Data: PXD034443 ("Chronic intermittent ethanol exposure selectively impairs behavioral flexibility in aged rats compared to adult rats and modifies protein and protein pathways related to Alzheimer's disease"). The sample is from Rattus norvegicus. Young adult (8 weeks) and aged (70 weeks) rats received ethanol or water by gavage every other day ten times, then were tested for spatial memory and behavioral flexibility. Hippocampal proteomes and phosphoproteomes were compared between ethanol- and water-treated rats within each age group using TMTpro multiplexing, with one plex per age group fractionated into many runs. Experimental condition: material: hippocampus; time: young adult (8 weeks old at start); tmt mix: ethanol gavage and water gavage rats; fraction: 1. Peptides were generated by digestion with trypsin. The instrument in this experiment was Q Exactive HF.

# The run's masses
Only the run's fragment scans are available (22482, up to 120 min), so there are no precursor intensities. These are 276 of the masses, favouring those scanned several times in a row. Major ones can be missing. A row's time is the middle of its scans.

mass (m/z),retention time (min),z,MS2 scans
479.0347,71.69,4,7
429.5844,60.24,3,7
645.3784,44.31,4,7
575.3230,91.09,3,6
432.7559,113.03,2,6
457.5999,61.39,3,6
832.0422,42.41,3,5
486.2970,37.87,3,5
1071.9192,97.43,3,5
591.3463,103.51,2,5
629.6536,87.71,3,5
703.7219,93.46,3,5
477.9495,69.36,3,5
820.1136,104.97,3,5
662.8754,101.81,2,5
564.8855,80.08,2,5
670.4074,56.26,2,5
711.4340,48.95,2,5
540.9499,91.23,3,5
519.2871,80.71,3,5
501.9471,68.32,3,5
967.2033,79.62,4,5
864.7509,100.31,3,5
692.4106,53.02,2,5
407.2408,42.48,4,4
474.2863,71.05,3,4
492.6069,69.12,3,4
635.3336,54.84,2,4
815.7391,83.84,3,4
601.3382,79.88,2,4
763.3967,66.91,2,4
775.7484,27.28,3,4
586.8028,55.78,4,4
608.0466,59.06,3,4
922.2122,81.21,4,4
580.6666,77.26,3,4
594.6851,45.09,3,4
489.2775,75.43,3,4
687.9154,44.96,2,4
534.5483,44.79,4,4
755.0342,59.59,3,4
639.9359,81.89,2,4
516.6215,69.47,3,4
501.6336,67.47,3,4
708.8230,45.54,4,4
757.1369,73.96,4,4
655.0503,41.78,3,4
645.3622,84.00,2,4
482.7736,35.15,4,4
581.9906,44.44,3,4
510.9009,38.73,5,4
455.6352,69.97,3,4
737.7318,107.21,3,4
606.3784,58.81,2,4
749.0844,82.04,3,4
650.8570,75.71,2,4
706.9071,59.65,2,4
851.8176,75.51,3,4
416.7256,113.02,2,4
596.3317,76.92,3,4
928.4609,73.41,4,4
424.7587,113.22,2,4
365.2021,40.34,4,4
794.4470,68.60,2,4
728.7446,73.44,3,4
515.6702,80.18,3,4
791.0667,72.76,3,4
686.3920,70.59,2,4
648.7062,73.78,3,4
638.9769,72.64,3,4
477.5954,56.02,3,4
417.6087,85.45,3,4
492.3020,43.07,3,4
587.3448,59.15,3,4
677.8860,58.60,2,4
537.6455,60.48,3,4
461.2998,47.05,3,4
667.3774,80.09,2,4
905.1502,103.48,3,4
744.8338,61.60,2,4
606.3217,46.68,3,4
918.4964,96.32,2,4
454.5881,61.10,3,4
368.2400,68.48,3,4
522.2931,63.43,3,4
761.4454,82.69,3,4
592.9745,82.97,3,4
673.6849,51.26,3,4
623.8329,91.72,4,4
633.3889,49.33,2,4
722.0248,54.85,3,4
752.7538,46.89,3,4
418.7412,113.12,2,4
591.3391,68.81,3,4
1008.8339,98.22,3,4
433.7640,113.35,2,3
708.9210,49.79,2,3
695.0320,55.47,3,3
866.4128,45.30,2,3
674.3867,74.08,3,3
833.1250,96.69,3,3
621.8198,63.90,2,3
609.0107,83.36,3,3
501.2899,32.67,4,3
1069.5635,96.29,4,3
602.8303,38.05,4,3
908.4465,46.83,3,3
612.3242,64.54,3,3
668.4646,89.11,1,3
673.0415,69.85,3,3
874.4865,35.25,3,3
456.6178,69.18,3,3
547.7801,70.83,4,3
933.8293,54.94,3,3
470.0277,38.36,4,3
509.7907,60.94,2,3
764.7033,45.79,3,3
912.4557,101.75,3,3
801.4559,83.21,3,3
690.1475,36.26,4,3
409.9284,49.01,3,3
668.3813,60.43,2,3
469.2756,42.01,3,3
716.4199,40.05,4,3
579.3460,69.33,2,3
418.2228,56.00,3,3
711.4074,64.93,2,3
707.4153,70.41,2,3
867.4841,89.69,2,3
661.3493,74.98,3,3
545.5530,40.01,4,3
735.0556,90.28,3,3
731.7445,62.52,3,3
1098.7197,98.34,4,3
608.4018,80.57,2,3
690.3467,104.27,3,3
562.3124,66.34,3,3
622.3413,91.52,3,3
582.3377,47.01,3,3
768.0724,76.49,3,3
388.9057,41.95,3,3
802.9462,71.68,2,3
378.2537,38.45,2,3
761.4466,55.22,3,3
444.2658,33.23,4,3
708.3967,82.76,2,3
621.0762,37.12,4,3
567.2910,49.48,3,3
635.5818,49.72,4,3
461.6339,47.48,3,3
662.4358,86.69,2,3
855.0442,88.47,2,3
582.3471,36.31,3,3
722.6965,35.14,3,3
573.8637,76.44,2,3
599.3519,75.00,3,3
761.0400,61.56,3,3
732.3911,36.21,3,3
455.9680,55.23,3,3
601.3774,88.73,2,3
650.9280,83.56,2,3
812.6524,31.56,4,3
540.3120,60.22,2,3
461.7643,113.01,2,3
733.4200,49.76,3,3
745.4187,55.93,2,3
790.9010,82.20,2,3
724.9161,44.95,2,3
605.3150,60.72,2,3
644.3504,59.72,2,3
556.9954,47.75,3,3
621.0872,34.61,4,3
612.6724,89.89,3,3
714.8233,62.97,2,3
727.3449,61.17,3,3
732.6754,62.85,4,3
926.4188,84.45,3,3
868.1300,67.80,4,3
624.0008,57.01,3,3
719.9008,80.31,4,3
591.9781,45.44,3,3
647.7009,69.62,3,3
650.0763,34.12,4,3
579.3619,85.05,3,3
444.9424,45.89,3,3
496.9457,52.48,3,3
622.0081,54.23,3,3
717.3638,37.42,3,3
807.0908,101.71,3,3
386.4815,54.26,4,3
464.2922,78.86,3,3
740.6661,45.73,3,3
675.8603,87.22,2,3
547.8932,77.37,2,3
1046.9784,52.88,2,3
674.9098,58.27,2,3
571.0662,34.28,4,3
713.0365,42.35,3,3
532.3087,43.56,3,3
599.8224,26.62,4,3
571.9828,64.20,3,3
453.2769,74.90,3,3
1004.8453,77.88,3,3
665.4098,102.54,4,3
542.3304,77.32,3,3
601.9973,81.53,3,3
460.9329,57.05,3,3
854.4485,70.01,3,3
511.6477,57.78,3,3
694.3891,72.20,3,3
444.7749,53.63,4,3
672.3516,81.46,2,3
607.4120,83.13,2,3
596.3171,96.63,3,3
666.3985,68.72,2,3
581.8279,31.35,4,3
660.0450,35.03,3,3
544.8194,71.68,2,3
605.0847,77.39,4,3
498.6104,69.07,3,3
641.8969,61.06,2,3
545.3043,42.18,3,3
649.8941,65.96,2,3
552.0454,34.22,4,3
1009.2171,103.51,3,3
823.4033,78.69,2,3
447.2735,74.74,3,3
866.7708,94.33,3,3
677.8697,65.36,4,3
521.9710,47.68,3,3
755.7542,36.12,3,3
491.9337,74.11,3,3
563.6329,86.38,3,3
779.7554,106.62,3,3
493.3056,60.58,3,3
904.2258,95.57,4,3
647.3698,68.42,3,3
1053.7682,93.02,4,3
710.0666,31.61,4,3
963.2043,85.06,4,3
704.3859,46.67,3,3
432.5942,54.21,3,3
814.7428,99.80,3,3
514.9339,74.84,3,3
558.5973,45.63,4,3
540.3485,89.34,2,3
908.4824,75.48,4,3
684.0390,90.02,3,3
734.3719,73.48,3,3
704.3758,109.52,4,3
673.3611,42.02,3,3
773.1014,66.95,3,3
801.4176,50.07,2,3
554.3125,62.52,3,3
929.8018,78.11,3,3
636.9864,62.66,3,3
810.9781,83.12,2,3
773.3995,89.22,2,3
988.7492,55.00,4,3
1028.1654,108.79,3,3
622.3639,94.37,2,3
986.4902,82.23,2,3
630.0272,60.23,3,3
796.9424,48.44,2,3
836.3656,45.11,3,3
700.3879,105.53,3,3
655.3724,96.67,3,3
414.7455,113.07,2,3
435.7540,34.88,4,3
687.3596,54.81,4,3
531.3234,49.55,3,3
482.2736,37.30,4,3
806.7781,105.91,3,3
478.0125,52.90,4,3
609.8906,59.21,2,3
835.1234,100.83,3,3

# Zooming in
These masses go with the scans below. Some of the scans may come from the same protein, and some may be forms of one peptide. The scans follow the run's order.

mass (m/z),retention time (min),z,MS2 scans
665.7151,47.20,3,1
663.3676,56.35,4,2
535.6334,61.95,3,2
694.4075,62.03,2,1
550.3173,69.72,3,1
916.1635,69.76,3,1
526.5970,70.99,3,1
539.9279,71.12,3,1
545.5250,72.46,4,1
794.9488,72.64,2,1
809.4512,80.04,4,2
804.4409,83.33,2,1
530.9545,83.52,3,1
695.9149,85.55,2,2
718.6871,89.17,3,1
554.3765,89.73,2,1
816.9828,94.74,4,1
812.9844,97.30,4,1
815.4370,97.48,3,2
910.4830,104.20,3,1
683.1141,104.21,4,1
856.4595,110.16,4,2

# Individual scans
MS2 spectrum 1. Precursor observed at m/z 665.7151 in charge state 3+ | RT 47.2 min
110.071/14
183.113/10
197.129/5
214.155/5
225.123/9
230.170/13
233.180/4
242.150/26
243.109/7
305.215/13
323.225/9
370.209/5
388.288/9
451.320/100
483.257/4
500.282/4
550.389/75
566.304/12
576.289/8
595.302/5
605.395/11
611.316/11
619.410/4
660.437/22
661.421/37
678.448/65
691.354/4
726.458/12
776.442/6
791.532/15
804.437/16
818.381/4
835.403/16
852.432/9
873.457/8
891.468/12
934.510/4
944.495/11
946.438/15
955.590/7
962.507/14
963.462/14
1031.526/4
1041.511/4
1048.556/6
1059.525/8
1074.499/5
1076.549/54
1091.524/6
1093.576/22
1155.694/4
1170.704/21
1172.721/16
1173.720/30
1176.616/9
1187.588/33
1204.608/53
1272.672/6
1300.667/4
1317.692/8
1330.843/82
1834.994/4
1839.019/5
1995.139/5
Putative IDs: {"LQQSHPLSANQIQVK(tmtpro)": "near certain, 99%"}
Fragment ions: 451.320 = y1+ | 550.389 = y2+ | 678.448 = y3+ | 1076.549 = b10+ | 1204.608 = b11+ | 661.421 = y3-NH3+ | 1187.588 = b11-NH3+ | 242.150 = b2+ | 660.437 = y3-H2O+ | 804.437 = b7+ | 791.532 = y4+ | 962.507 = b9+ | 110.071 = Imm-H | 305.215 = whole tag | 891.468 = b8+ | 944.495 = b9-H2O+ | 611.316 = internal PLSANQ | 1176.616 = a11+ | 225.123 = b2-NH3+ | 1317.692 = b12+ | 576.289 = b5-H2O+ | 1059.525 = b10-NH3+ | 873.457 = b8-H2O+ | 243.109 = internal NQ | 776.442 = a7+ | 1048.556 = a10+ | 214.155 = a2+ | 370.209 = b3+ | 1995.139 = parent+ | 934.510 = a9+ | 483.257 = internal PLSAN | 691.354 = b6+ | 1300.667 = b12-NH3+

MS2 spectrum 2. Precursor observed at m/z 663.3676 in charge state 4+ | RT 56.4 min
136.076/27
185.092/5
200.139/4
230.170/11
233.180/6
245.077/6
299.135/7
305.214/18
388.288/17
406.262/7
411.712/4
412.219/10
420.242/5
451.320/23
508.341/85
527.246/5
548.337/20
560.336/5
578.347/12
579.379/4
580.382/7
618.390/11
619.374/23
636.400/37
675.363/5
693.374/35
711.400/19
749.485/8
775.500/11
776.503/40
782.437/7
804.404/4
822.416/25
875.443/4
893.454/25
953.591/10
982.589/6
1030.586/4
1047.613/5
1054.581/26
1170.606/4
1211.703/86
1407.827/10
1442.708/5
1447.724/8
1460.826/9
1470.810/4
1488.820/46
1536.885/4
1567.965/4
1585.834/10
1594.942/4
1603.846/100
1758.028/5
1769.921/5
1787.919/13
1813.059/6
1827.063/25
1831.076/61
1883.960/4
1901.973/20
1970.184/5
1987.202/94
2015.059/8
Putative IDs: {"(tmtpro)-TATDEAYK(tmtpro)DPSNLQGK(tmtpro)": "near certain, 99%"}
Fragment ions: 1603.846 = b9+ | 508.341 = y2+ | 1488.820 = b8+ | 636.400 = y3+ | 693.374 = b4+ | 136.076 = Imm-Y | 822.416 = b5+ | 893.454 = b6+ | 451.320 = y1+ | 619.374 = y3-NH3+ | 548.337 = internal K(tmtpro)D | 1901.973 = b12+ | 711.400 = internal YK(tmtpro)D | 305.214 = whole tag | 1787.919 = b11+ | 578.347 = b3+ | 618.390 = y3-H2O+ | 412.219 = internal PSNL | 1585.834 = b9-H2O+ | 1460.826 = a8+ | 749.485 = y4+ | 2015.059 = b13+ | 299.135 = internal PSN | 782.437 = internal AYK(tmtpro)D | 406.262 = b1+ | 245.077 = internal DE | 1047.613 = y7+ | 560.336 = b3-H2O+ | 1769.921 = b11-H2O+ | 185.092 = internal PS | 675.363 = b4-H2O+ | 875.443 = b6-H2O+ | 1883.960 = b12-H2O+ | 1470.810 = b8-H2O+ | 1594.942 = y9+ | 1030.586 = y7-NH3+ | 804.404 = b5-H2O+

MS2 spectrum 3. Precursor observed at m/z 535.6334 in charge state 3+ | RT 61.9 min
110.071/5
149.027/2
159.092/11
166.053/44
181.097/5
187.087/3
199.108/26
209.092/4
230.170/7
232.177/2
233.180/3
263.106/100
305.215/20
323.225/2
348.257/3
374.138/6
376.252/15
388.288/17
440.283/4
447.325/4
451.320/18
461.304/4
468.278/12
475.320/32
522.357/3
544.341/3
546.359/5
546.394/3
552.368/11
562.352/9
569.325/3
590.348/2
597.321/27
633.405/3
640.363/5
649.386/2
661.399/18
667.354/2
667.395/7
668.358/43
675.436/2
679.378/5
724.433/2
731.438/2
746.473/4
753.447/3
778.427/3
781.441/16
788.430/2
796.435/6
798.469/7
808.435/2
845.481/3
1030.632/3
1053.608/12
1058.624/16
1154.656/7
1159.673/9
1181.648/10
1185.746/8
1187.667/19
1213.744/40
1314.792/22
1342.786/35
Putative IDs: {"(tmtpro)-YEALK(tmtpro)EPM(ox)": "near certain, 99%"}
Fragment ions: 263.106 = y2+ | 166.053 = y1+ | 668.358 = b3+ | 1213.744 = b5+ | 1342.786 = b6+ | 597.321 = b2+ | 199.108 = y2-CH4SO+ | 1314.792 = a6+ | 305.215 = whole tag | 781.441 = b4+ | 468.278 = b1+ | 562.352 = internal K(tmtpro)E | 1185.746 = a5+ | 374.138 = y3-H2O+ | 640.363 = a3+ | 440.283 = a1+ | 746.473 = internal EALK(tmtpro) | 544.341 = internal K(tmtpro)E-H2O | 753.447 = a4+ | 569.325 = a2+ | 546.394 = internal LK(tmtpro) | 675.436 = internal LK(tmtpro)E

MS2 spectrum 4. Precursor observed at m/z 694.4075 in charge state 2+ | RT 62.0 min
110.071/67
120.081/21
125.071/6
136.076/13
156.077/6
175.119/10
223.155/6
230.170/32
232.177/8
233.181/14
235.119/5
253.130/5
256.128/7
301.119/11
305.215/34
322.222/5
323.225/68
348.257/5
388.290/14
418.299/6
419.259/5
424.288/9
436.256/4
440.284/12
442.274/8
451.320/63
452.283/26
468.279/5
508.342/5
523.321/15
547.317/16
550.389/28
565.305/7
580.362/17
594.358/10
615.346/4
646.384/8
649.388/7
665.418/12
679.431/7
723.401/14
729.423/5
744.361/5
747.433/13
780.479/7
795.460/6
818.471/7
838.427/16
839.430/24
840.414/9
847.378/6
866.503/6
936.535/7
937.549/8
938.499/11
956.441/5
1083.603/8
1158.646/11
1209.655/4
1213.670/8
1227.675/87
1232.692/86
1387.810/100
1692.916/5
Putative IDs: {"(tmtpro)-FAAEDVK(tmtpro)": "near certain, 99%"}
Fragment ions: 1387.810 = parent+ | 451.320 = y1+ | 305.215 = whole tag | 550.389 = y2+ | 452.283 = b1+ | 120.081 = Imm-F | 838.427 = b5+ | 523.321 = b2+ | 723.401 = b4+ | 665.418 = y3+ | 594.358 = b3+ | 424.288 = a1+ | 936.535 = y6+

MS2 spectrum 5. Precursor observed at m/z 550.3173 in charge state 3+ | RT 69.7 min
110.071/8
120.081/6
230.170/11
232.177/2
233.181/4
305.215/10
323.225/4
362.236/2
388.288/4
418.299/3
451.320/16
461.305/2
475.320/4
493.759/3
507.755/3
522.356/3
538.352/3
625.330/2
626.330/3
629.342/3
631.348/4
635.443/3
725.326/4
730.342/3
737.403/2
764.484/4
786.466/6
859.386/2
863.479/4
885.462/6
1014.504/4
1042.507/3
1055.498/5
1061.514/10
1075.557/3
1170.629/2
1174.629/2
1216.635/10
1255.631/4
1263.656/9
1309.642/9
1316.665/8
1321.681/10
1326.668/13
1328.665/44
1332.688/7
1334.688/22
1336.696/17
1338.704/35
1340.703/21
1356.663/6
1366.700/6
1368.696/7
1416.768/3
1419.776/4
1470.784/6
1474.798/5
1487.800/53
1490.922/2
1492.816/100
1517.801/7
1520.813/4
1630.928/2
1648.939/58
Putative IDs: {"(tmtpro)-GLVSSDELAK(tmtpro) plus a sodium ion in place of a proton (+21.982 Da), site not determined": "toss-up, 40%"}
Fragment ions: 1648.939 = parent+ | 451.320 = y1+ | 305.215 = whole tag | 885.462 = b6+ | 475.320 = b2+ | 764.484 = y4+ | 1014.504 = b7+ | 1075.557 = y7+ | 635.443 = y3+ | 522.356 = y2+ | 362.236 = b1+ | 1174.629 = y8+

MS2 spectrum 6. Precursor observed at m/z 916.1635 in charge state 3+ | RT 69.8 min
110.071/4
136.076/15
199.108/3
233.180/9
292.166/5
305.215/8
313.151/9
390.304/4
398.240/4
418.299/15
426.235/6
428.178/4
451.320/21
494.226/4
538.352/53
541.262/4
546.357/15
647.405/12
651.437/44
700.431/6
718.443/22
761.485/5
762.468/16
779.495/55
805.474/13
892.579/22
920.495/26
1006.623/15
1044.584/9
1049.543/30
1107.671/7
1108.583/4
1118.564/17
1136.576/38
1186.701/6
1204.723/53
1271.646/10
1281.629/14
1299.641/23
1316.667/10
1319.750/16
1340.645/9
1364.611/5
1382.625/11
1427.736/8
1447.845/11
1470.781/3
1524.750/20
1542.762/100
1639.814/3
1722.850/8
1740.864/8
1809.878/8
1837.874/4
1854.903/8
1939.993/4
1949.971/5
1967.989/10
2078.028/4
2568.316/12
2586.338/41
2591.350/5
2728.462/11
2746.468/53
Putative IDs: {"LQTASDESYK(tmtpro)DPTNIQLSK(tmtpro)": "near certain, 99%"}
Fragment ions: 1542.762 = b11+ | 779.495 = y4+ | 1204.723 = y8+ | 2746.468 = parent+ | 538.352 = y2+ | 651.437 = y3+ | 892.579 = y5+ | 451.320 = y1+ | 1524.750 = b11-H2O+ | 1319.750 = y9+ | 762.468 = y4-NH3+ | 136.076 = Imm-Y | 1006.623 = y6+ | 1967.989 = b15+ | 313.151 = internal PTN | 1740.864 = b13+ | 1427.736 = b10+ | 1722.850 = b13-H2O+ | 305.215 = whole tag | 1854.903 = b14+ | 1107.671 = y7+ | 1186.701 = y8-H2O+ | 426.235 = internal PTNI | 761.485 = y4-H2O+ | 1949.971 = b15-H2O+ | 1939.993 = a15+ | 2078.028 = b16-H2O+ | 1837.874 = b14-NH3+ | 428.178 = internal DPTN | 199.108 = internal PT | 1639.814 = b12+

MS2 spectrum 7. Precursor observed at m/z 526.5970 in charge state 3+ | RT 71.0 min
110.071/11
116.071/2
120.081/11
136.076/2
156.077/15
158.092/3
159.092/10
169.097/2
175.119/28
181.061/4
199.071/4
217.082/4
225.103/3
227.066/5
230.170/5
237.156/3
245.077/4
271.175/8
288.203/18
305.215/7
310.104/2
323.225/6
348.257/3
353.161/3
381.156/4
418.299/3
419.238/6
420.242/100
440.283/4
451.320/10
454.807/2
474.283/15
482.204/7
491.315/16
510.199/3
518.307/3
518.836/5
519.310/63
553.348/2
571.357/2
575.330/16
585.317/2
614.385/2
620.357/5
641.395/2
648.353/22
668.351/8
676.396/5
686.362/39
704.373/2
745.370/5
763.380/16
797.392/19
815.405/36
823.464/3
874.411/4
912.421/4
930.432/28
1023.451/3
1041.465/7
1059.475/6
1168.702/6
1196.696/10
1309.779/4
Putative IDs: {"(tmtpro)-DVEDEE(-h2o)TWIR": "likely, 80%", "(tmtpro)-DVEDE(-h2o)ETWIR": "long shot, 5%"}
These differ only in where the modification sits.
Fragment ions for the leading candidate: 420.242 = b1+ | 519.310 = b2+ | 686.362 = y5+ | 815.405 = y6+ | 930.432 = y7+ | 175.119 = y1+ | 648.353 = b3+ | 797.392 = y6-H2O+ | 288.203 = y2+ | 575.330 = y4+ | 763.380 = b4+ | 491.315 = a2+ | 474.283 = y3+ | 159.092 = Imm-W | 271.175 = y2-NH3+ | 668.351 = y5-H2O+ | 305.215 = whole tag | 1041.465 = y8-H2O+ | 1059.475 = y8+ | 745.370 = b4-H2O+ | 620.357 = a3+ | 227.066 = internal ED-H2O | 217.082 = internal ED-CO | 912.421 = y7-H2O+ | 245.077 = internal ED | 874.411 = b5-H2O+ | 158.092 = y1-NH3+

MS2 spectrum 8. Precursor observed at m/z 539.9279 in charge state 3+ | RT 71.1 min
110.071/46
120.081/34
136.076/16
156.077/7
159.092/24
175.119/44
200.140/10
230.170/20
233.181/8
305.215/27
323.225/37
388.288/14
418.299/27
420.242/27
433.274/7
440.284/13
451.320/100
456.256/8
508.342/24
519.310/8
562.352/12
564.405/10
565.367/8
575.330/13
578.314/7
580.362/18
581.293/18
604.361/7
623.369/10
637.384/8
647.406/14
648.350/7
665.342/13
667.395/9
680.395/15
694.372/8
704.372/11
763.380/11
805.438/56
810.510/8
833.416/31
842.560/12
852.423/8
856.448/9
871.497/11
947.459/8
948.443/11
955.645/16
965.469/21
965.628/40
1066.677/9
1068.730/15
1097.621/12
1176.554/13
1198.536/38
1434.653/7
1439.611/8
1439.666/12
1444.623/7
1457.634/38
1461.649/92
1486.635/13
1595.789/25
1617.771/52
Putative IDs: {"(tmtpro)-DVEDEETWIR and a sodium ion in place of a proton (+21.982 Da), position not fixed by the fragments": "toss-up, 40%"}
Fragment ions: 1617.771 = parent+ | 175.119 = y1+ | 1198.536 = y9+ | 420.242 = b1+ | 305.215 = whole tag | 159.092 = Imm-W | 575.330 = y4+ | 763.380 = b4+ | 704.372 = y5+ | 519.310 = b2+ | 648.350 = b3+

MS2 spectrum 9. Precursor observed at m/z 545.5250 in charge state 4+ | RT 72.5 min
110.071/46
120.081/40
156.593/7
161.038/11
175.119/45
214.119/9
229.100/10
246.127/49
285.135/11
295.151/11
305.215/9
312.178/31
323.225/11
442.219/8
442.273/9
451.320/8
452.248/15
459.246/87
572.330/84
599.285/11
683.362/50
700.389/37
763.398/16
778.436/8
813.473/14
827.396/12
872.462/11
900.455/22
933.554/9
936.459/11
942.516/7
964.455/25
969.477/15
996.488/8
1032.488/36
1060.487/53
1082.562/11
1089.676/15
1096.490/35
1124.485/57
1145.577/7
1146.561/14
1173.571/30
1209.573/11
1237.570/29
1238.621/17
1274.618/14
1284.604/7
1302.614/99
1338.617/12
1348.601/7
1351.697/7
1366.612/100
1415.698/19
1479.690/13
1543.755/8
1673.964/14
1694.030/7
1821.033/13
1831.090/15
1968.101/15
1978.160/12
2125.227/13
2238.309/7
Putative IDs: {"(tmtpro)-M(ox)M(ox)LDHC(cam)LELQLFHR": "near certain, 99%"}
Fragment ions: 1366.612 = b8+ | 1302.614 = b8-CH4SO+ | 459.246 = y3+ | 572.330 = y4+ | 1124.485 = b6+ | 1060.487 = b6-CH4SO+ | 683.362 = y5-NH3+ | 110.071 = Imm-H | 175.119 = y1+ | 120.081 = Imm-F | 700.389 = y5+ | 1096.490 = a6+ | 312.178 = y2+ | 1173.571 = b7-CH4SO+ | 1237.570 = b7+ | 964.455 = b5+ | 900.455 = b5-CH4SO+ | 1415.698 = b9-CH4SO+ | 763.398 = b4-CH4SO+ | 452.248 = b1+ | 813.473 = y6+ | 1479.690 = b9+ | 827.396 = b4+ | 1338.617 = a8+ | 936.459 = a5+ | 295.151 = y2-NH3+ | 285.135 = internal FH | 1209.573 = a7+ | 599.285 = b2+ | 305.215 = whole tag | 1543.755 = b10-CH4SO+ | 442.219 = y3-NH3+ | 942.516 = y7+ | 156.593 = y2++ | 1348.601 = b8-H2O+

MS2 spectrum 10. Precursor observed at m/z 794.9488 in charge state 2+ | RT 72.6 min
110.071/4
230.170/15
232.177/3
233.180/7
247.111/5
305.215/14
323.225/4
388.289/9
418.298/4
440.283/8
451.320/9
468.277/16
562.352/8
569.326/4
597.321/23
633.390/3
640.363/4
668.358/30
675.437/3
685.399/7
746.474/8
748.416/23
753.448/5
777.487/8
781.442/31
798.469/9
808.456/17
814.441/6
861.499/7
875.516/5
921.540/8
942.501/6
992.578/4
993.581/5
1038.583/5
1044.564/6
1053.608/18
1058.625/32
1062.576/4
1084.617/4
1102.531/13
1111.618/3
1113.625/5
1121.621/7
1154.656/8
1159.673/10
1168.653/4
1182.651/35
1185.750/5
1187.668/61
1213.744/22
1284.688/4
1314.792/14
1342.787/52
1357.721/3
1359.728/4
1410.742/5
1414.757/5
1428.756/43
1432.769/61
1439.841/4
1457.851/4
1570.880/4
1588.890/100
Compared with scan 3, this peptide measures about 16.00 Da lighter. The peaks in common include scan 3's b1+, b2+, b3+, b4+, b5+ and b6+. Shifted by that mass: that scan's y2+ to 247.111.
Putative IDs: {"(tmtpro)-YEALK(tmtpro)EPM": "near certain, 99%"}
Fragment ions: 1588.890 = parent+ | 1342.787 = b6+ | 781.442 = b4+ | 668.358 = b3+ | 597.321 = b2+ | 1213.744 = b5+ | 808.456 = y4+ | 468.277 = b1+ | 1314.792 = a6+ | 305.215 = whole tag | 921.540 = y5+ | 746.474 = internal EALK(tmtpro) | 440.283 = a1+ | 1121.621 = y7+ | 753.448 = a4+ | 247.111 = y2+ | 1185.750 = a5+ | 992.578 = y6+ | 1439.841 = b7+ | 640.363 = a3+ | 569.326 = a2+ | 675.437 = internal LK(tmtpro)E

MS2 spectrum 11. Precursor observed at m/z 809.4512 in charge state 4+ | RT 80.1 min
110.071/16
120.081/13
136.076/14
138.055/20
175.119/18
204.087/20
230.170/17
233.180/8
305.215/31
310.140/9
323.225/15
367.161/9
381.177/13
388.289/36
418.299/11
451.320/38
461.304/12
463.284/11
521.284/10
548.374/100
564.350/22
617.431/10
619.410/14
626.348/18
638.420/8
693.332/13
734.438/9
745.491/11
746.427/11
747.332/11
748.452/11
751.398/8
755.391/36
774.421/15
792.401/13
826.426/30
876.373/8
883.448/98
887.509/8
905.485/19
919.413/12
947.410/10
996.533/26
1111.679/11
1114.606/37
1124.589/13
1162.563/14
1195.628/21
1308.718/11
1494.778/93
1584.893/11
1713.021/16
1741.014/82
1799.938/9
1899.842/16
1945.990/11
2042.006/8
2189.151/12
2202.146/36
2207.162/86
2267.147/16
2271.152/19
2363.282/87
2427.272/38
Putative IDs: {"(tmtpro)-SAYEAGIQALK(tmtpro)PPDAPGPDEAPK(tmtpro)": "near certain, 99%"}
Fragment ions: 548.374 = y2+ | 883.448 = b6+ | 1494.778 = y12+ | 1741.014 = b11+ | 451.320 = y1+ | 1114.606 = y8+ | 755.391 = b4+ | 305.215 = whole tag | 826.426 = b5+ | 996.533 = b7+ | 1195.628 = b9+ | 626.348 = b3+ | 1713.021 = a11+ | 136.076 = Imm-Y | 619.410 = y3+ | 1124.589 = b8+ | 381.177 = internal PPDA | 1308.718 = b10+ | 745.491 = internal QALK(tmtpro) | 748.452 = y4+ | 463.284 = b2+ | 617.431 = internal ALK(tmtpro) | 367.161 = internal PGPD | 310.140 = internal PPD

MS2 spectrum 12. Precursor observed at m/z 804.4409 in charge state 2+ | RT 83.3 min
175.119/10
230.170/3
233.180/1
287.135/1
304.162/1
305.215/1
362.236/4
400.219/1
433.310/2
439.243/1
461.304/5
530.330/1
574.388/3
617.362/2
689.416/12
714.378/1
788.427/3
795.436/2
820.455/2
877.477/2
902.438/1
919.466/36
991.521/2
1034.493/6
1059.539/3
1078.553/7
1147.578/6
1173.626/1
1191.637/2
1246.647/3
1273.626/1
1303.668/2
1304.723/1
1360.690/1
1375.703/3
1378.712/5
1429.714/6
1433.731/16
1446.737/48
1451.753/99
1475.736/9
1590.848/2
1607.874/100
Putative IDs: {"(tmtpro)-GVIDMGNSLIER": "near certain, 99%"}
Fragment ions: 1607.874 = parent+ | 919.466 = y8+ | 689.416 = b4+ | 175.119 = y1+ | 1078.553 = b8+ | 1147.578 = y10+ | 1034.493 = y9+ | 461.304 = b2+ | 362.236 = b1+ | 574.388 = b3+ | 1246.647 = y11+ | 788.427 = y7+ | 820.455 = b5+ | 433.310 = a2+ | 1191.637 = b9+ | 795.436 = parent-H2O++ | 991.521 = b7+ | 877.477 = b6+ | 617.362 = y5+ | 287.135 = y2-NH3+ | 714.378 = y6-NH3+ | 1173.626 = b9-H2O+ | 305.215 = whole tag | 304.162 = y2+ | 1304.723 = b10+ | 530.330 = y4+ | 400.219 = y3-NH3+ | 902.438 = y8-NH3+

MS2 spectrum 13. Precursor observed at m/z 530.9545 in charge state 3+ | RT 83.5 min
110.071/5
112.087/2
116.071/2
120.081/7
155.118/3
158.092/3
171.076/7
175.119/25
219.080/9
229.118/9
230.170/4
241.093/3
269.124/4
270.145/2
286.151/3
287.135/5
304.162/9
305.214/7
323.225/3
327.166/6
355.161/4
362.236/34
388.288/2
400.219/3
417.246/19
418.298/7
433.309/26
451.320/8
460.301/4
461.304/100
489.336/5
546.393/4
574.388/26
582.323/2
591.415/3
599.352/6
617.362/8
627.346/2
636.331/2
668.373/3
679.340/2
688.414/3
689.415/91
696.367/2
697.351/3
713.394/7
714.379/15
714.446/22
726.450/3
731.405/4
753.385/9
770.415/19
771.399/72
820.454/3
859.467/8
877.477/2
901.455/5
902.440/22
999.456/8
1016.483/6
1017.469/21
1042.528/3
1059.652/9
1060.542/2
Against scan 12, the neutral mass is about 17.03 Da lighter. The peaks in common include that scan's b2+, b3+, b4+, b5+, b6+, y1+, y2+ and y5+. Moved by the same mass: scan 12's y7+ to 771.399, y8+ to 902.440, y9+ to 1017.469.
Putative IDs: {"(tmtpro)-GVIDMGN(-nh3)SLIER": "likely, 75%"}
Fragment ions: 461.304 = b2+ | 689.415 = b4+ | 771.399 = y7+ | 362.236 = b1+ | 574.388 = b3+ | 433.309 = a2+ | 175.119 = y1+ | 902.440 = y8+ | 1017.469 = y9+ | 417.246 = y3+ | 714.379 = y6+ | 304.162 = y2+ | 753.385 = y7-H2O+ | 229.118 = internal ID | 617.362 = y5+ | 859.467 = b6-H2O+ | 999.456 = y9-H2O+ | 305.214 = whole tag | 599.352 = y5-H2O+ | 287.135 = y2-NH3+ | 546.393 = a3+ | 355.161 = internal GN(-nh3)SL | 697.351 = y6-NH3+ | 820.454 = b5+ | 400.219 = y3-NH3+ | 158.092 = y1-NH3+ | 286.151 = y2-H2O+ | 877.477 = b6+ | 696.367 = y6-H2O+ | 112.087 = Imm-R-NH3

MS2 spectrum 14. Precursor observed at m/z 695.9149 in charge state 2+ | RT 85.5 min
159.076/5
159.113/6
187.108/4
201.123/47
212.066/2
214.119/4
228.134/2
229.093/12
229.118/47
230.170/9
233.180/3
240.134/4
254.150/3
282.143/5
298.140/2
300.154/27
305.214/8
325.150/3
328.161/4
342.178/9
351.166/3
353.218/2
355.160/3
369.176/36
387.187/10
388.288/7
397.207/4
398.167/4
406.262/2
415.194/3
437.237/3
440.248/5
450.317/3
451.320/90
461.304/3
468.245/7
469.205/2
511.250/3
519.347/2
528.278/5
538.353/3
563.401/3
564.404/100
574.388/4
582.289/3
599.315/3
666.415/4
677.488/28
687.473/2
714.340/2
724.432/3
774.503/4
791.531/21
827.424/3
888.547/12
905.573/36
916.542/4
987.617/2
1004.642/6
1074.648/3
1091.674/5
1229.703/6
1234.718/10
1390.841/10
Putative IDs: {"DLASVNNLLK(tmtpro)": "near certain, 99%"}
Fragment ions: 564.404 = y2+ | 451.320 = y1+ | 229.118 = b2+ | 201.123 = a2+ | 369.176 = b4-H2O+ | 905.573 = y5+ | 677.488 = y3+ | 300.154 = b3+ | 791.531 = y4+ | 229.093 = internal NN | 888.547 = y5-NH3+ | 387.187 = b4+ | 342.178 = internal NNL | 305.214 = whole tag | 468.245 = b5-H2O+ | 159.113 = internal SV-CO | 1004.642 = y6+ | 282.143 = b3-H2O+ | 159.076 = internal AS | 1091.674 = y7+ | 214.119 = internal VN | 187.108 = internal SV | 328.161 = internal VNN | 774.503 = y4-NH3+ | 415.194 = internal SVNN | 582.289 = b6-H2O+ | 1074.648 = y7-NH3+ | 827.424 = b8+ | 987.617 = y6-NH3+ | 228.134 = internal NL | 714.340 = b7+

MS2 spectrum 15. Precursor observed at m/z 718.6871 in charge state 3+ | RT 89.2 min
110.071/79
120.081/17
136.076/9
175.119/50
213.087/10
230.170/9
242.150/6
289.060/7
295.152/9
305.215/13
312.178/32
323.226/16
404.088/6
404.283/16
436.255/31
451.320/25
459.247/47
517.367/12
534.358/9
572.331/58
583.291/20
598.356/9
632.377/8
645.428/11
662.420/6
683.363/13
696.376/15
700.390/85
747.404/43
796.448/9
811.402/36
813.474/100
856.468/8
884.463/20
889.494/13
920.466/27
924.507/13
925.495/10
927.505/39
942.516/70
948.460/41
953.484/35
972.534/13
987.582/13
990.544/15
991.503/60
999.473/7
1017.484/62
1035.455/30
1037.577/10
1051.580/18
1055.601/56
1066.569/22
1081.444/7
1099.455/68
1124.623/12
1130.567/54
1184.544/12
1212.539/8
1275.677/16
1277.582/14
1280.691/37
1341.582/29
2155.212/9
Against scan 9, this peptide measures about 25.03 Da lighter. Shared peaks include that scan's y1+, y2+, y3+, y4+, y5+, y6+ and y7+. Shifted by that mass: that scan's b6+ to 1099.455, b7+ to 1212.539, b8+ to 1341.582.
Putative IDs: {"(tmtpro)-MM(ox)LDHC(triox)LELQLFHR": "very likely, 90%"}
Fragment ions: 813.474 = y6+ | 700.390 = y5+ | 110.071 = Imm-H | 942.516 = y7+ | 1099.455 = b6+ | 572.331 = y4+ | 1055.601 = y8+ | 175.119 = y1+ | 459.247 = y3+ | 747.404 = b4-CH4SO+ | 948.460 = b5+ | 811.402 = b4+ | 312.178 = y2+ | 436.255 = b1+ | 1035.455 = b6-CH4SO+ | 1341.582 = b8+ | 920.466 = a5+ | 583.291 = b2+ | 884.463 = b5-CH4SO+ | 120.081 = Imm-F | 696.376 = b3+ | 1277.582 = b8-CH4SO+ | 305.215 = whole tag | 683.363 = y5-NH3+ | 924.507 = y7-H2O+ | 1184.544 = a7+ | 925.495 = y7-NH3+ | 796.448 = y6-NH3+ | 295.152 = y2-NH3+ | 632.377 = b3-CH4SO+ | 1212.539 = b7+ | 1081.444 = b6-H2O+ | 289.060 = internal HC(triox) | 242.150 = internal LQ | 404.088 = internal DHC(triox)

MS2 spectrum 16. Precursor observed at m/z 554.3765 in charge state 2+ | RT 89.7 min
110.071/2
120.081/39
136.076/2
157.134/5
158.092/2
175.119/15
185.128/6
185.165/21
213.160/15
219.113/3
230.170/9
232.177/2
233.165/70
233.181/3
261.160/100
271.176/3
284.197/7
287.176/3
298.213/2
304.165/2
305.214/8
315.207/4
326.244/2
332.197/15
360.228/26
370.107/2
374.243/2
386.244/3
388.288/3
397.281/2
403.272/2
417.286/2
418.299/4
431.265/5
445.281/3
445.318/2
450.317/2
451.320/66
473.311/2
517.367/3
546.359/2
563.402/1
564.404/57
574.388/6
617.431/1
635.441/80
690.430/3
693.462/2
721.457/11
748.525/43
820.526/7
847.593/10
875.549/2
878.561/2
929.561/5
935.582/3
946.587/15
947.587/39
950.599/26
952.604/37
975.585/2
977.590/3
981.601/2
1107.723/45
Putative IDs: {"FLVIALK(tmtpro)": "very likely, 95%"}
Fragment ions: 261.160 = b2+ | 635.441 = y3+ | 233.165 = a2+ | 451.320 = y1+ | 564.404 = y2+ | 748.525 = y4+ | 120.081 = Imm-F | 360.228 = b3+ | 185.165 = internal LV-CO | 213.160 = internal LV | 847.593 = y5+ | 305.214 = whole tag | 284.197 = internal VIA | 185.128 = internal IA | 157.134 = internal IA-CO | 397.281 = internal LVIA | 326.244 = internal LVI | 298.213 = internal IAL | 473.311 = b4+ | 445.318 = a4+ | 617.431 = y3-H2O+

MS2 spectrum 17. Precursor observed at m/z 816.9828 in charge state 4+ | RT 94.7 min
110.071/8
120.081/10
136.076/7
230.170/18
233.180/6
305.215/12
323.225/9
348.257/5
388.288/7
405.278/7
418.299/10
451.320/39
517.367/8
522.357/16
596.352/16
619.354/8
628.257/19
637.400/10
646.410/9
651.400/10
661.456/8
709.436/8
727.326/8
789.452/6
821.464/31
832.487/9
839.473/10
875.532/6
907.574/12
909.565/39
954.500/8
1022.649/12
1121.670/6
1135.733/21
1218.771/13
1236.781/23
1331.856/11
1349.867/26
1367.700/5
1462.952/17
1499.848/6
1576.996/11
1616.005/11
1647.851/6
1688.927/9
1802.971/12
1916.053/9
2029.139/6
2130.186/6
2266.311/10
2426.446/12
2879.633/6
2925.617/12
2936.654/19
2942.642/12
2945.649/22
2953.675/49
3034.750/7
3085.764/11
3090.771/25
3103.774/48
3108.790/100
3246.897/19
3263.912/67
Putative IDs: {"(tmtpro)-K(tmtpro)GDILTLLNSTNK(tmtpro)DW(ox)WK(tmtpro)": "very likely, 90%"}
Fragment ions: 451.320 = y1+ | 909.565 = b3+ | 821.464 = y3-H2O+ | 1349.867 = b7+ | 1236.781 = b6+ | 1135.733 = b5+ | 1462.952 = b8+ | 1218.771 = b6-H2O+ | 2426.446 = b14+ | 305.215 = whole tag | 1802.971 = y9+ | 1022.649 = b4+ | 1576.996 = b9+ | 1331.856 = b7-H2O+ | 839.473 = y3+ | 637.400 = y2+ | 1688.927 = y8+ | 1916.053 = y10+ | 954.500 = y4+ | 2130.186 = y12+ | 2029.139 = y11+

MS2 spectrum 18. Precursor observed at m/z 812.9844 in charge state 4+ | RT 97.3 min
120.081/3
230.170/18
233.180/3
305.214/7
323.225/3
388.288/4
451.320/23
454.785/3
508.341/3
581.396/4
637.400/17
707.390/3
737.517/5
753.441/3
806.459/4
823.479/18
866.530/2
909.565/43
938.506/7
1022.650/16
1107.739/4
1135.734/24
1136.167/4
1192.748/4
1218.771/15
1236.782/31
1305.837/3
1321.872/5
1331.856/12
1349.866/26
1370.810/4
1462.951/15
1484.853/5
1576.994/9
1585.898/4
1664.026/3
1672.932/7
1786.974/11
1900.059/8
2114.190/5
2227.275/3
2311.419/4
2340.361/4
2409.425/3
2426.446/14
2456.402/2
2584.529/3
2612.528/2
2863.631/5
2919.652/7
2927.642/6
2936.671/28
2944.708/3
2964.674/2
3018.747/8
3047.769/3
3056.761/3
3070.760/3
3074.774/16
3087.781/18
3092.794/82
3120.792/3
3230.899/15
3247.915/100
Compared with scan 17, this peptide measures about 15.99 Da lighter. The peaks in common include scan 17's b5+, b6+, b7+, b8+, b9+, b14+, y1+ and y2+. Shifted by that mass: scan 17's y3+ to 823.479, y4+ to 938.506, y8+ to 1672.932, y9+ to 1786.974, y10+ to 1900.059.
Putative IDs: {"(tmtpro)-K(tmtpro)GDILTLLNSTNK(tmtpro)DWWK(tmtpro)": "near certain, 99%"}
Fragment ions: 909.565 = b3+ | 1236.782 = b6+ | 1349.866 = b7+ | 1135.734 = b5+ | 451.320 = y1+ | 823.479 = y3+ | 637.400 = y2+ | 1022.650 = b4+ | 1462.951 = b8+ | 1218.771 = b6-H2O+ | 2426.446 = b14+ | 1331.856 = b7-H2O+ | 1786.974 = y9+ | 1576.994 = b9+ | 1900.059 = y10+ | 305.214 = whole tag | 938.506 = y4+ | 1672.932 = y8+ | 737.517 = b1+ | 2114.190 = y12+ | 1484.853 = y6+ | 1321.872 = a7+ | 1107.739 = a5+ | 1585.898 = y7+ | 1370.810 = y5+ | 2311.419 = b13+ | 806.459 = y3-NH3+ | 2340.361 = y14+ | 1664.026 = b10+ | 2409.425 = b14-NH3+ | 2584.529 = a15+ | 2227.275 = y13+ | 2612.528 = b15+

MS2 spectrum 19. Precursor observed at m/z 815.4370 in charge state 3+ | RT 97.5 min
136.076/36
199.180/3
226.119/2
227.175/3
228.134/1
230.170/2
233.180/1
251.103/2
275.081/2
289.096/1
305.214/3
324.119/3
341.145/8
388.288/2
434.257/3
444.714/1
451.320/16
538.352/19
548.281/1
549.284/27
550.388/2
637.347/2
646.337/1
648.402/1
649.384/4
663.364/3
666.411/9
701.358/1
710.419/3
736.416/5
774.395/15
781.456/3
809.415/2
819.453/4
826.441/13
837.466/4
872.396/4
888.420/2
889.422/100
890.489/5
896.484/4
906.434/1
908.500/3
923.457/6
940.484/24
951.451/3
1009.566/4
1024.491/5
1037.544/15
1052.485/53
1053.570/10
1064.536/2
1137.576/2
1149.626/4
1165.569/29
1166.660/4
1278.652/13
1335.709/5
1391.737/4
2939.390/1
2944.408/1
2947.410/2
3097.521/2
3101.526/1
Putative IDs: {"(tmtpro)-EDPQDYLLLINC(cam)QSK(tmtpro)": "near certain, 99%"}
Fragment ions: 889.422 = b5+ | 1052.485 = b6+ | 136.076 = Imm-Y | 1165.569 = b7+ | 549.284 = b2+ | 940.484 = y5+ | 538.352 = y2+ | 451.320 = y1+ | 774.395 = b4+ | 1278.652 = b8+ | 826.441 = y4+ | 1053.570 = y6+ | 666.411 = y3+ | 341.145 = internal DPQ | 923.457 = y5-NH3+ | 1024.491 = a6+ | 1166.660 = y7+ | 1391.737 = b9+ | 872.396 = b5-NH3+ | 1149.626 = y7-NH3+ | 649.384 = y3-NH3+ | 434.257 = b1+ | 199.180 = internal LL-CO | 305.214 = whole tag | 227.175 = internal LL | 275.081 = internal NC(cam) | 1137.576 = a7+ | 809.415 = y4-NH3+ | 226.119 = internal PQ | 646.337 = b3+ | 228.134 = internal IN | 289.096 = internal C(cam)Q | 648.402 = y3-H2O+
Likely interfering peptide: (tmtpro)-SGSTVTAEIQGVIDAC(cam)VK(tmtpro) (3+, m/z 815.12): 550.388 = y2+ | 637.347 = b4+ | 710.419 = y3+ | 736.416 = b5+ | 781.456 = y4+ | 837.466 = b6+ | 896.484 = y5+ | 908.500 = b7+ | 1009.566 = y6+ | 1037.544 = b8+ | 1335.709 = b11+

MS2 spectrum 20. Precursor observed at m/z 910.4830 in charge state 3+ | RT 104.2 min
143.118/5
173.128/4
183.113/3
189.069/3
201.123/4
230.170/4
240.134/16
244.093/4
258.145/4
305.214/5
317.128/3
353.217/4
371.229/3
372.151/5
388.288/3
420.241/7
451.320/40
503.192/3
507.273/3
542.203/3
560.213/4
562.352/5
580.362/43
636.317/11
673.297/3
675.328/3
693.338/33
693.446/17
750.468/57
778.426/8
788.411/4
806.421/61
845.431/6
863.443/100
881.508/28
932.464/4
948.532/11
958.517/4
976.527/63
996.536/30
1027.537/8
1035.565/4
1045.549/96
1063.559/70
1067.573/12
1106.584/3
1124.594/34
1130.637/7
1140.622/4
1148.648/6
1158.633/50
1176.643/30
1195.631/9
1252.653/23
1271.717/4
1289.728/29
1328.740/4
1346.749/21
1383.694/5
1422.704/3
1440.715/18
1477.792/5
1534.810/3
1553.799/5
Putative IDs: {"(tmtpro)-DSEGLGISIIGMGAGADMGLEK(tmtpro)": "near certain, 99%"}
Fragment ions: 863.443 = b6+ | 1045.549 = b8-H2O+ | 1063.559 = b8+ | 976.527 = b7+ | 806.421 = b5+ | 750.468 = y4+ | 1158.633 = b9-H2O+ | 580.362 = y2+ | 451.320 = y1+ | 1124.594 = y8+ | 693.338 = b4+ | 996.536 = y6+ | 1176.643 = b9+ | 1289.728 = b10+ | 881.508 = y5+ | 1252.653 = y10+ | 1346.749 = b11+ | 1440.715 = y12+ | 693.446 = y3+ | 240.134 = internal GIS-H2O | 1067.573 = y7+ | 636.317 = b3+ | 948.532 = a7+ | 1195.631 = y9+ | 778.426 = a5+ | 420.241 = b1+ | 1148.648 = a9+ | 845.431 = b6-H2O+ | 1477.792 = b12+ | 1383.694 = y11+ | 1553.799 = y13+ | 305.214 = whole tag | 562.352 = y2-H2O+ | 788.411 = b5-H2O+ | 244.093 = internal GAD | 1035.565 = a8+ | 1271.717 = b10-H2O+ | 1328.740 = b11-H2O+ | 201.123 = internal IS | 258.145 = internal GIS | 958.517 = b7-H2O+ | 173.128 = internal IS-CO | 371.229 = internal LGIS | 317.128 = internal GMGA | 1534.810 = b13+ | 189.069 = internal GM | 507.273 = b2+ | 1106.584 = y8-H2O+ | 1422.704 = y12-H2O+ | 183.113 = internal IS-H2O | 675.328 = b4-H2O+

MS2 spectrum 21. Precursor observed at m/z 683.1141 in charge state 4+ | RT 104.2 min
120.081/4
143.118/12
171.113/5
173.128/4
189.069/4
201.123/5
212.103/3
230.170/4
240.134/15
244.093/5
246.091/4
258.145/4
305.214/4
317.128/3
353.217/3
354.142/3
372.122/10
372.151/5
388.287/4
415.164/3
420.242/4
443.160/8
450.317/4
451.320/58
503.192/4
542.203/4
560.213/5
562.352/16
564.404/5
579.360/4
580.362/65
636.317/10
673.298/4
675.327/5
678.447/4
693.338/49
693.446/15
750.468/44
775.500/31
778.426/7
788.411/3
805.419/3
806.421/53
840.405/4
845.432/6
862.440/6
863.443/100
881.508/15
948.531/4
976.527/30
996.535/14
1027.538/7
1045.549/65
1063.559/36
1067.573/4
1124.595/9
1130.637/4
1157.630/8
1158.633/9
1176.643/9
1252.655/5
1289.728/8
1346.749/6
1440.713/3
The same neutral mass as scan 20, at another charge and at about the same time. Shared peaks include scan 20's y3+, y4+, y5+, y6+, y7+, y8+, y10+ and y12+.
Putative IDs: {"(tmtpro)-DSEGLGISIIGMGAGADMGLEK(tmtpro)": "near certain, 99%"}
Fragment ions: 863.443 = b6+ | 1045.549 = b8-H2O+ | 580.362 = y2+ | 451.320 = y1+ | 806.421 = b5+ | 693.338 = b4+ | 750.468 = y4+ | 1063.559 = b8+ | 976.527 = b7+ | 562.352 = y2-H2O+ | 881.508 = y5+ | 693.446 = y3+ | 240.134 = internal GIS-H2O | 996.535 = y6+ | 143.118 = internal GL-CO | 636.317 = b3+ | 1176.643 = b9+ | 1158.633 = b9-H2O+ | 1124.595 = y8+ | 1289.728 = b10+ | 778.426 = a5+ | 845.432 = b6-H2O+ | 1346.749 = b11+ | 244.093 = internal GAD | 171.113 = internal GL | 1252.655 = y10+ | 675.327 = b4-H2O+ | 201.123 = internal IS | 246.091 = internal GMG | 173.128 = internal IS-CO | 305.214 = whole tag | 189.069 = internal GM | 1067.573 = y7+ | 420.242 = b1+ | 258.145 = internal GIS | 948.531 = a7+ | 788.411 = b5-H2O+ | 317.128 = internal GMGA | 1440.713 = y12+

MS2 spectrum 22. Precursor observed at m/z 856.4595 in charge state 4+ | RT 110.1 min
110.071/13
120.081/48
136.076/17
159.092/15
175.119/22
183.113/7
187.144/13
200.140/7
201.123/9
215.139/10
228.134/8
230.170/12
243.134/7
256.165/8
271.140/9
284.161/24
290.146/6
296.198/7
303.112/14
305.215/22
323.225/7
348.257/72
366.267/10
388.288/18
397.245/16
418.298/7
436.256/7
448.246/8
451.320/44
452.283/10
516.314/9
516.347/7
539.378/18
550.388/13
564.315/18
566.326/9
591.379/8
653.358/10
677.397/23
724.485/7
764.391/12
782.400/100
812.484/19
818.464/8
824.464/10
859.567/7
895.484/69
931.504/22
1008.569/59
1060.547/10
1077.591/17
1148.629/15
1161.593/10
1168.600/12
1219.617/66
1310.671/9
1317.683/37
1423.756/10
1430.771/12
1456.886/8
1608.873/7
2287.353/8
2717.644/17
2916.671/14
Putative IDs: {"(tmtpro)-FNSEILC(cam)AALWGVNLLVGTENGLMLLDR": "near certain, 99%"}
Fragment ions: 782.400 = b4+ | 895.484 = b5+ | 1008.569 = b6+ | 120.081 = Imm-F | 1317.683 = y12+ | 305.215 = whole tag | 175.119 = y1+ | 931.504 = y8+ | 159.092 = Imm-W | 303.112 = internal C(cam)AA | 1168.600 = b7+ | 1430.771 = y13+ | 764.391 = b4-H2O+ | 215.139 = internal EI-CO | 1423.756 = b10+ | 1161.593 = y10+ | 452.283 = b1+ | 1060.547 = y9+ | 653.358 = b3+ | 516.314 = y4+ | 271.140 = internal GVN | 566.326 = b2+ | 1310.671 = b9+ | 256.165 = internal AAL | 228.134 = internal NL | 243.134 = internal EI | 200.140 = internal NL-CO | 290.146 = y2+

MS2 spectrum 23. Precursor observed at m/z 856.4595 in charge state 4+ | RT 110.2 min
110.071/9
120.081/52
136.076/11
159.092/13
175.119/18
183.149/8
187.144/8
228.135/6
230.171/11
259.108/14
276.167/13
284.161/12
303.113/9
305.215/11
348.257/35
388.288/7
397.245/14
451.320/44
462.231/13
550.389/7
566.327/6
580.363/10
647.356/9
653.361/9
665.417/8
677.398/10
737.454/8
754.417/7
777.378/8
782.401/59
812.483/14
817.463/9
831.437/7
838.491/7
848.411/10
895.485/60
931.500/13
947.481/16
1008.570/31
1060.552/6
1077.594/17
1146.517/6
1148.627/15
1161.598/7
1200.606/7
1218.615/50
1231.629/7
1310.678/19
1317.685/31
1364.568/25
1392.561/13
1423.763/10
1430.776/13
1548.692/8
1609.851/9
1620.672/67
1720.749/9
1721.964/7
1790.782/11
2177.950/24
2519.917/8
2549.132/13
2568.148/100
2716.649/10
Same precursor as scan 22 and at about the same time. Shared peaks include that scan's b9+, b10+, y1+, y8+, y9+, y10+, y12+ and y13+.
Putative IDs: {"(tmtpro)-FNSEILC(cam)AALWGVNLLVGTENGLMLLDR": "near certain, 99%"}
Fragment ions: 895.485 = b5+ | 782.401 = b4+ | 120.081 = Imm-F | 1218.615 = y11+ | 1008.570 = b6+ | 1317.685 = y12+ | 1310.678 = b9+ | 175.119 = y1+ | 1430.776 = y13+ | 159.092 = Imm-W | 931.500 = y8+ | 305.215 = whole tag | 1423.763 = b10+ | 653.361 = b3+ | 817.463 = y7+ | 1609.851 = b11+ | 303.113 = internal C(cam)AA | 647.356 = y5+ | 1200.606 = y11-H2O+ | 1161.598 = y10+ | 1060.552 = y9+ | 566.327 = b2+

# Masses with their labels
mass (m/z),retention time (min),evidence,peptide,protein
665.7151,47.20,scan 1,LQQSHPLSANQIQVK(tmtpro),Sptan1
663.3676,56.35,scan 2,(tmtpro)-TATDEAYK(tmtpro)DPSNLQGK(tmtpro),Sptan1
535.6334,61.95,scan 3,(tmtpro)-YEALK(tmtpro)EPM(ox),Sptan1
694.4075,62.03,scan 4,(tmtpro)-FAAEDVK(tmtpro),Sptan1
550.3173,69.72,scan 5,"(tmtpro)-GLVSSDELAK(tmtpro) and a sodium ion in place of a proton (+21.982 Da), position not fixed by the fragments (only a guess)","Sptan1, if the peptide is right"
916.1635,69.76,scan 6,LQTASDESYK(tmtpro)DPTNIQLSK(tmtpro),a variant or close relative of Sptan1
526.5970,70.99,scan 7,(tmtpro)-DVEDEE(-h2o)TWIR (site uncertain),Sptan1
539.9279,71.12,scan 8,"(tmtpro)-DVEDEETWIR and a sodium ion in place of a proton (+21.982 Da), position not fixed by the fragments (only a guess)","Sptan1, if the peptide is right"
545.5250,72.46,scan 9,(tmtpro)-M(ox)M(ox)LDHC(cam)LELQLFHR,Sptan1
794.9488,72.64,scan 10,(tmtpro)-YEALK(tmtpro)EPM,Sptan1
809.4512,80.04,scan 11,(tmtpro)-SAYEAGIQALK(tmtpro)PPDAPGPDEAPK(tmtpro),Ppp1r9b
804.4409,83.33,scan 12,(tmtpro)-GVIDMGNSLIER,Sptan1
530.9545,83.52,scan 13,(tmtpro)-GVIDMGN(-nh3)SLIER (uncertain),"Sptan1, if the peptide is right"
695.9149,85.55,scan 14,DLASVNNLLK(tmtpro),Sptan1
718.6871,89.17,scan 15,(tmtpro)-MM(ox)LDHC(triox)LELQLFHR,Sptan1
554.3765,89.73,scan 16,FLVIALK(tmtpro),Mink1
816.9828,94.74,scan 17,(tmtpro)-K(tmtpro)GDILTLLNSTNK(tmtpro)DW(ox)WK(tmtpro),Sptan1
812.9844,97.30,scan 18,(tmtpro)-K(tmtpro)GDILTLLNSTNK(tmtpro)DWWK(tmtpro),Sptan1
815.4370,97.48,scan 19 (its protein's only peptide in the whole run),(tmtpro)-EDPQDYLLLINC(cam)QSK(tmtpro),Gab1 (rests on one peptide)
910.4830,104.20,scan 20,(tmtpro)-DSEGLGISIIGMGAGADMGLEK(tmtpro),Ppp1r9b
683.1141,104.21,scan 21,(tmtpro)-DSEGLGISIIGMGAGADMGLEK(tmtpro),Ppp1r9b
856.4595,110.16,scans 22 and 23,(tmtpro)-FNSEILC(cam)AALWGVNLLVGTENGLMLLDR,Mink1

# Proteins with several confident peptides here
- Scans 1, 2, 3, 4, 6, 7, 9, 10, 12, 14, 15, 17 and 18: 10 peptides of Spectrin alpha chain, non-erythrocytic 1 (Sptan1, P16086) or of its close relatives. Scans 5, 8 and 13 may belong here too.
- Scans 11, 20 and 21: 2 peptides of Neurabin-2 (Ppp1r9b, O35274). These scans cover residues 21-43 and 502-523 of its 817 residues.
- Scans 16, 22 and 23: 2 peptides of Misshapen-like kinase 1 (Mink1, F1LP90). These scans cover residues 1022-1049 and 1133-1139 of its 1336 residues.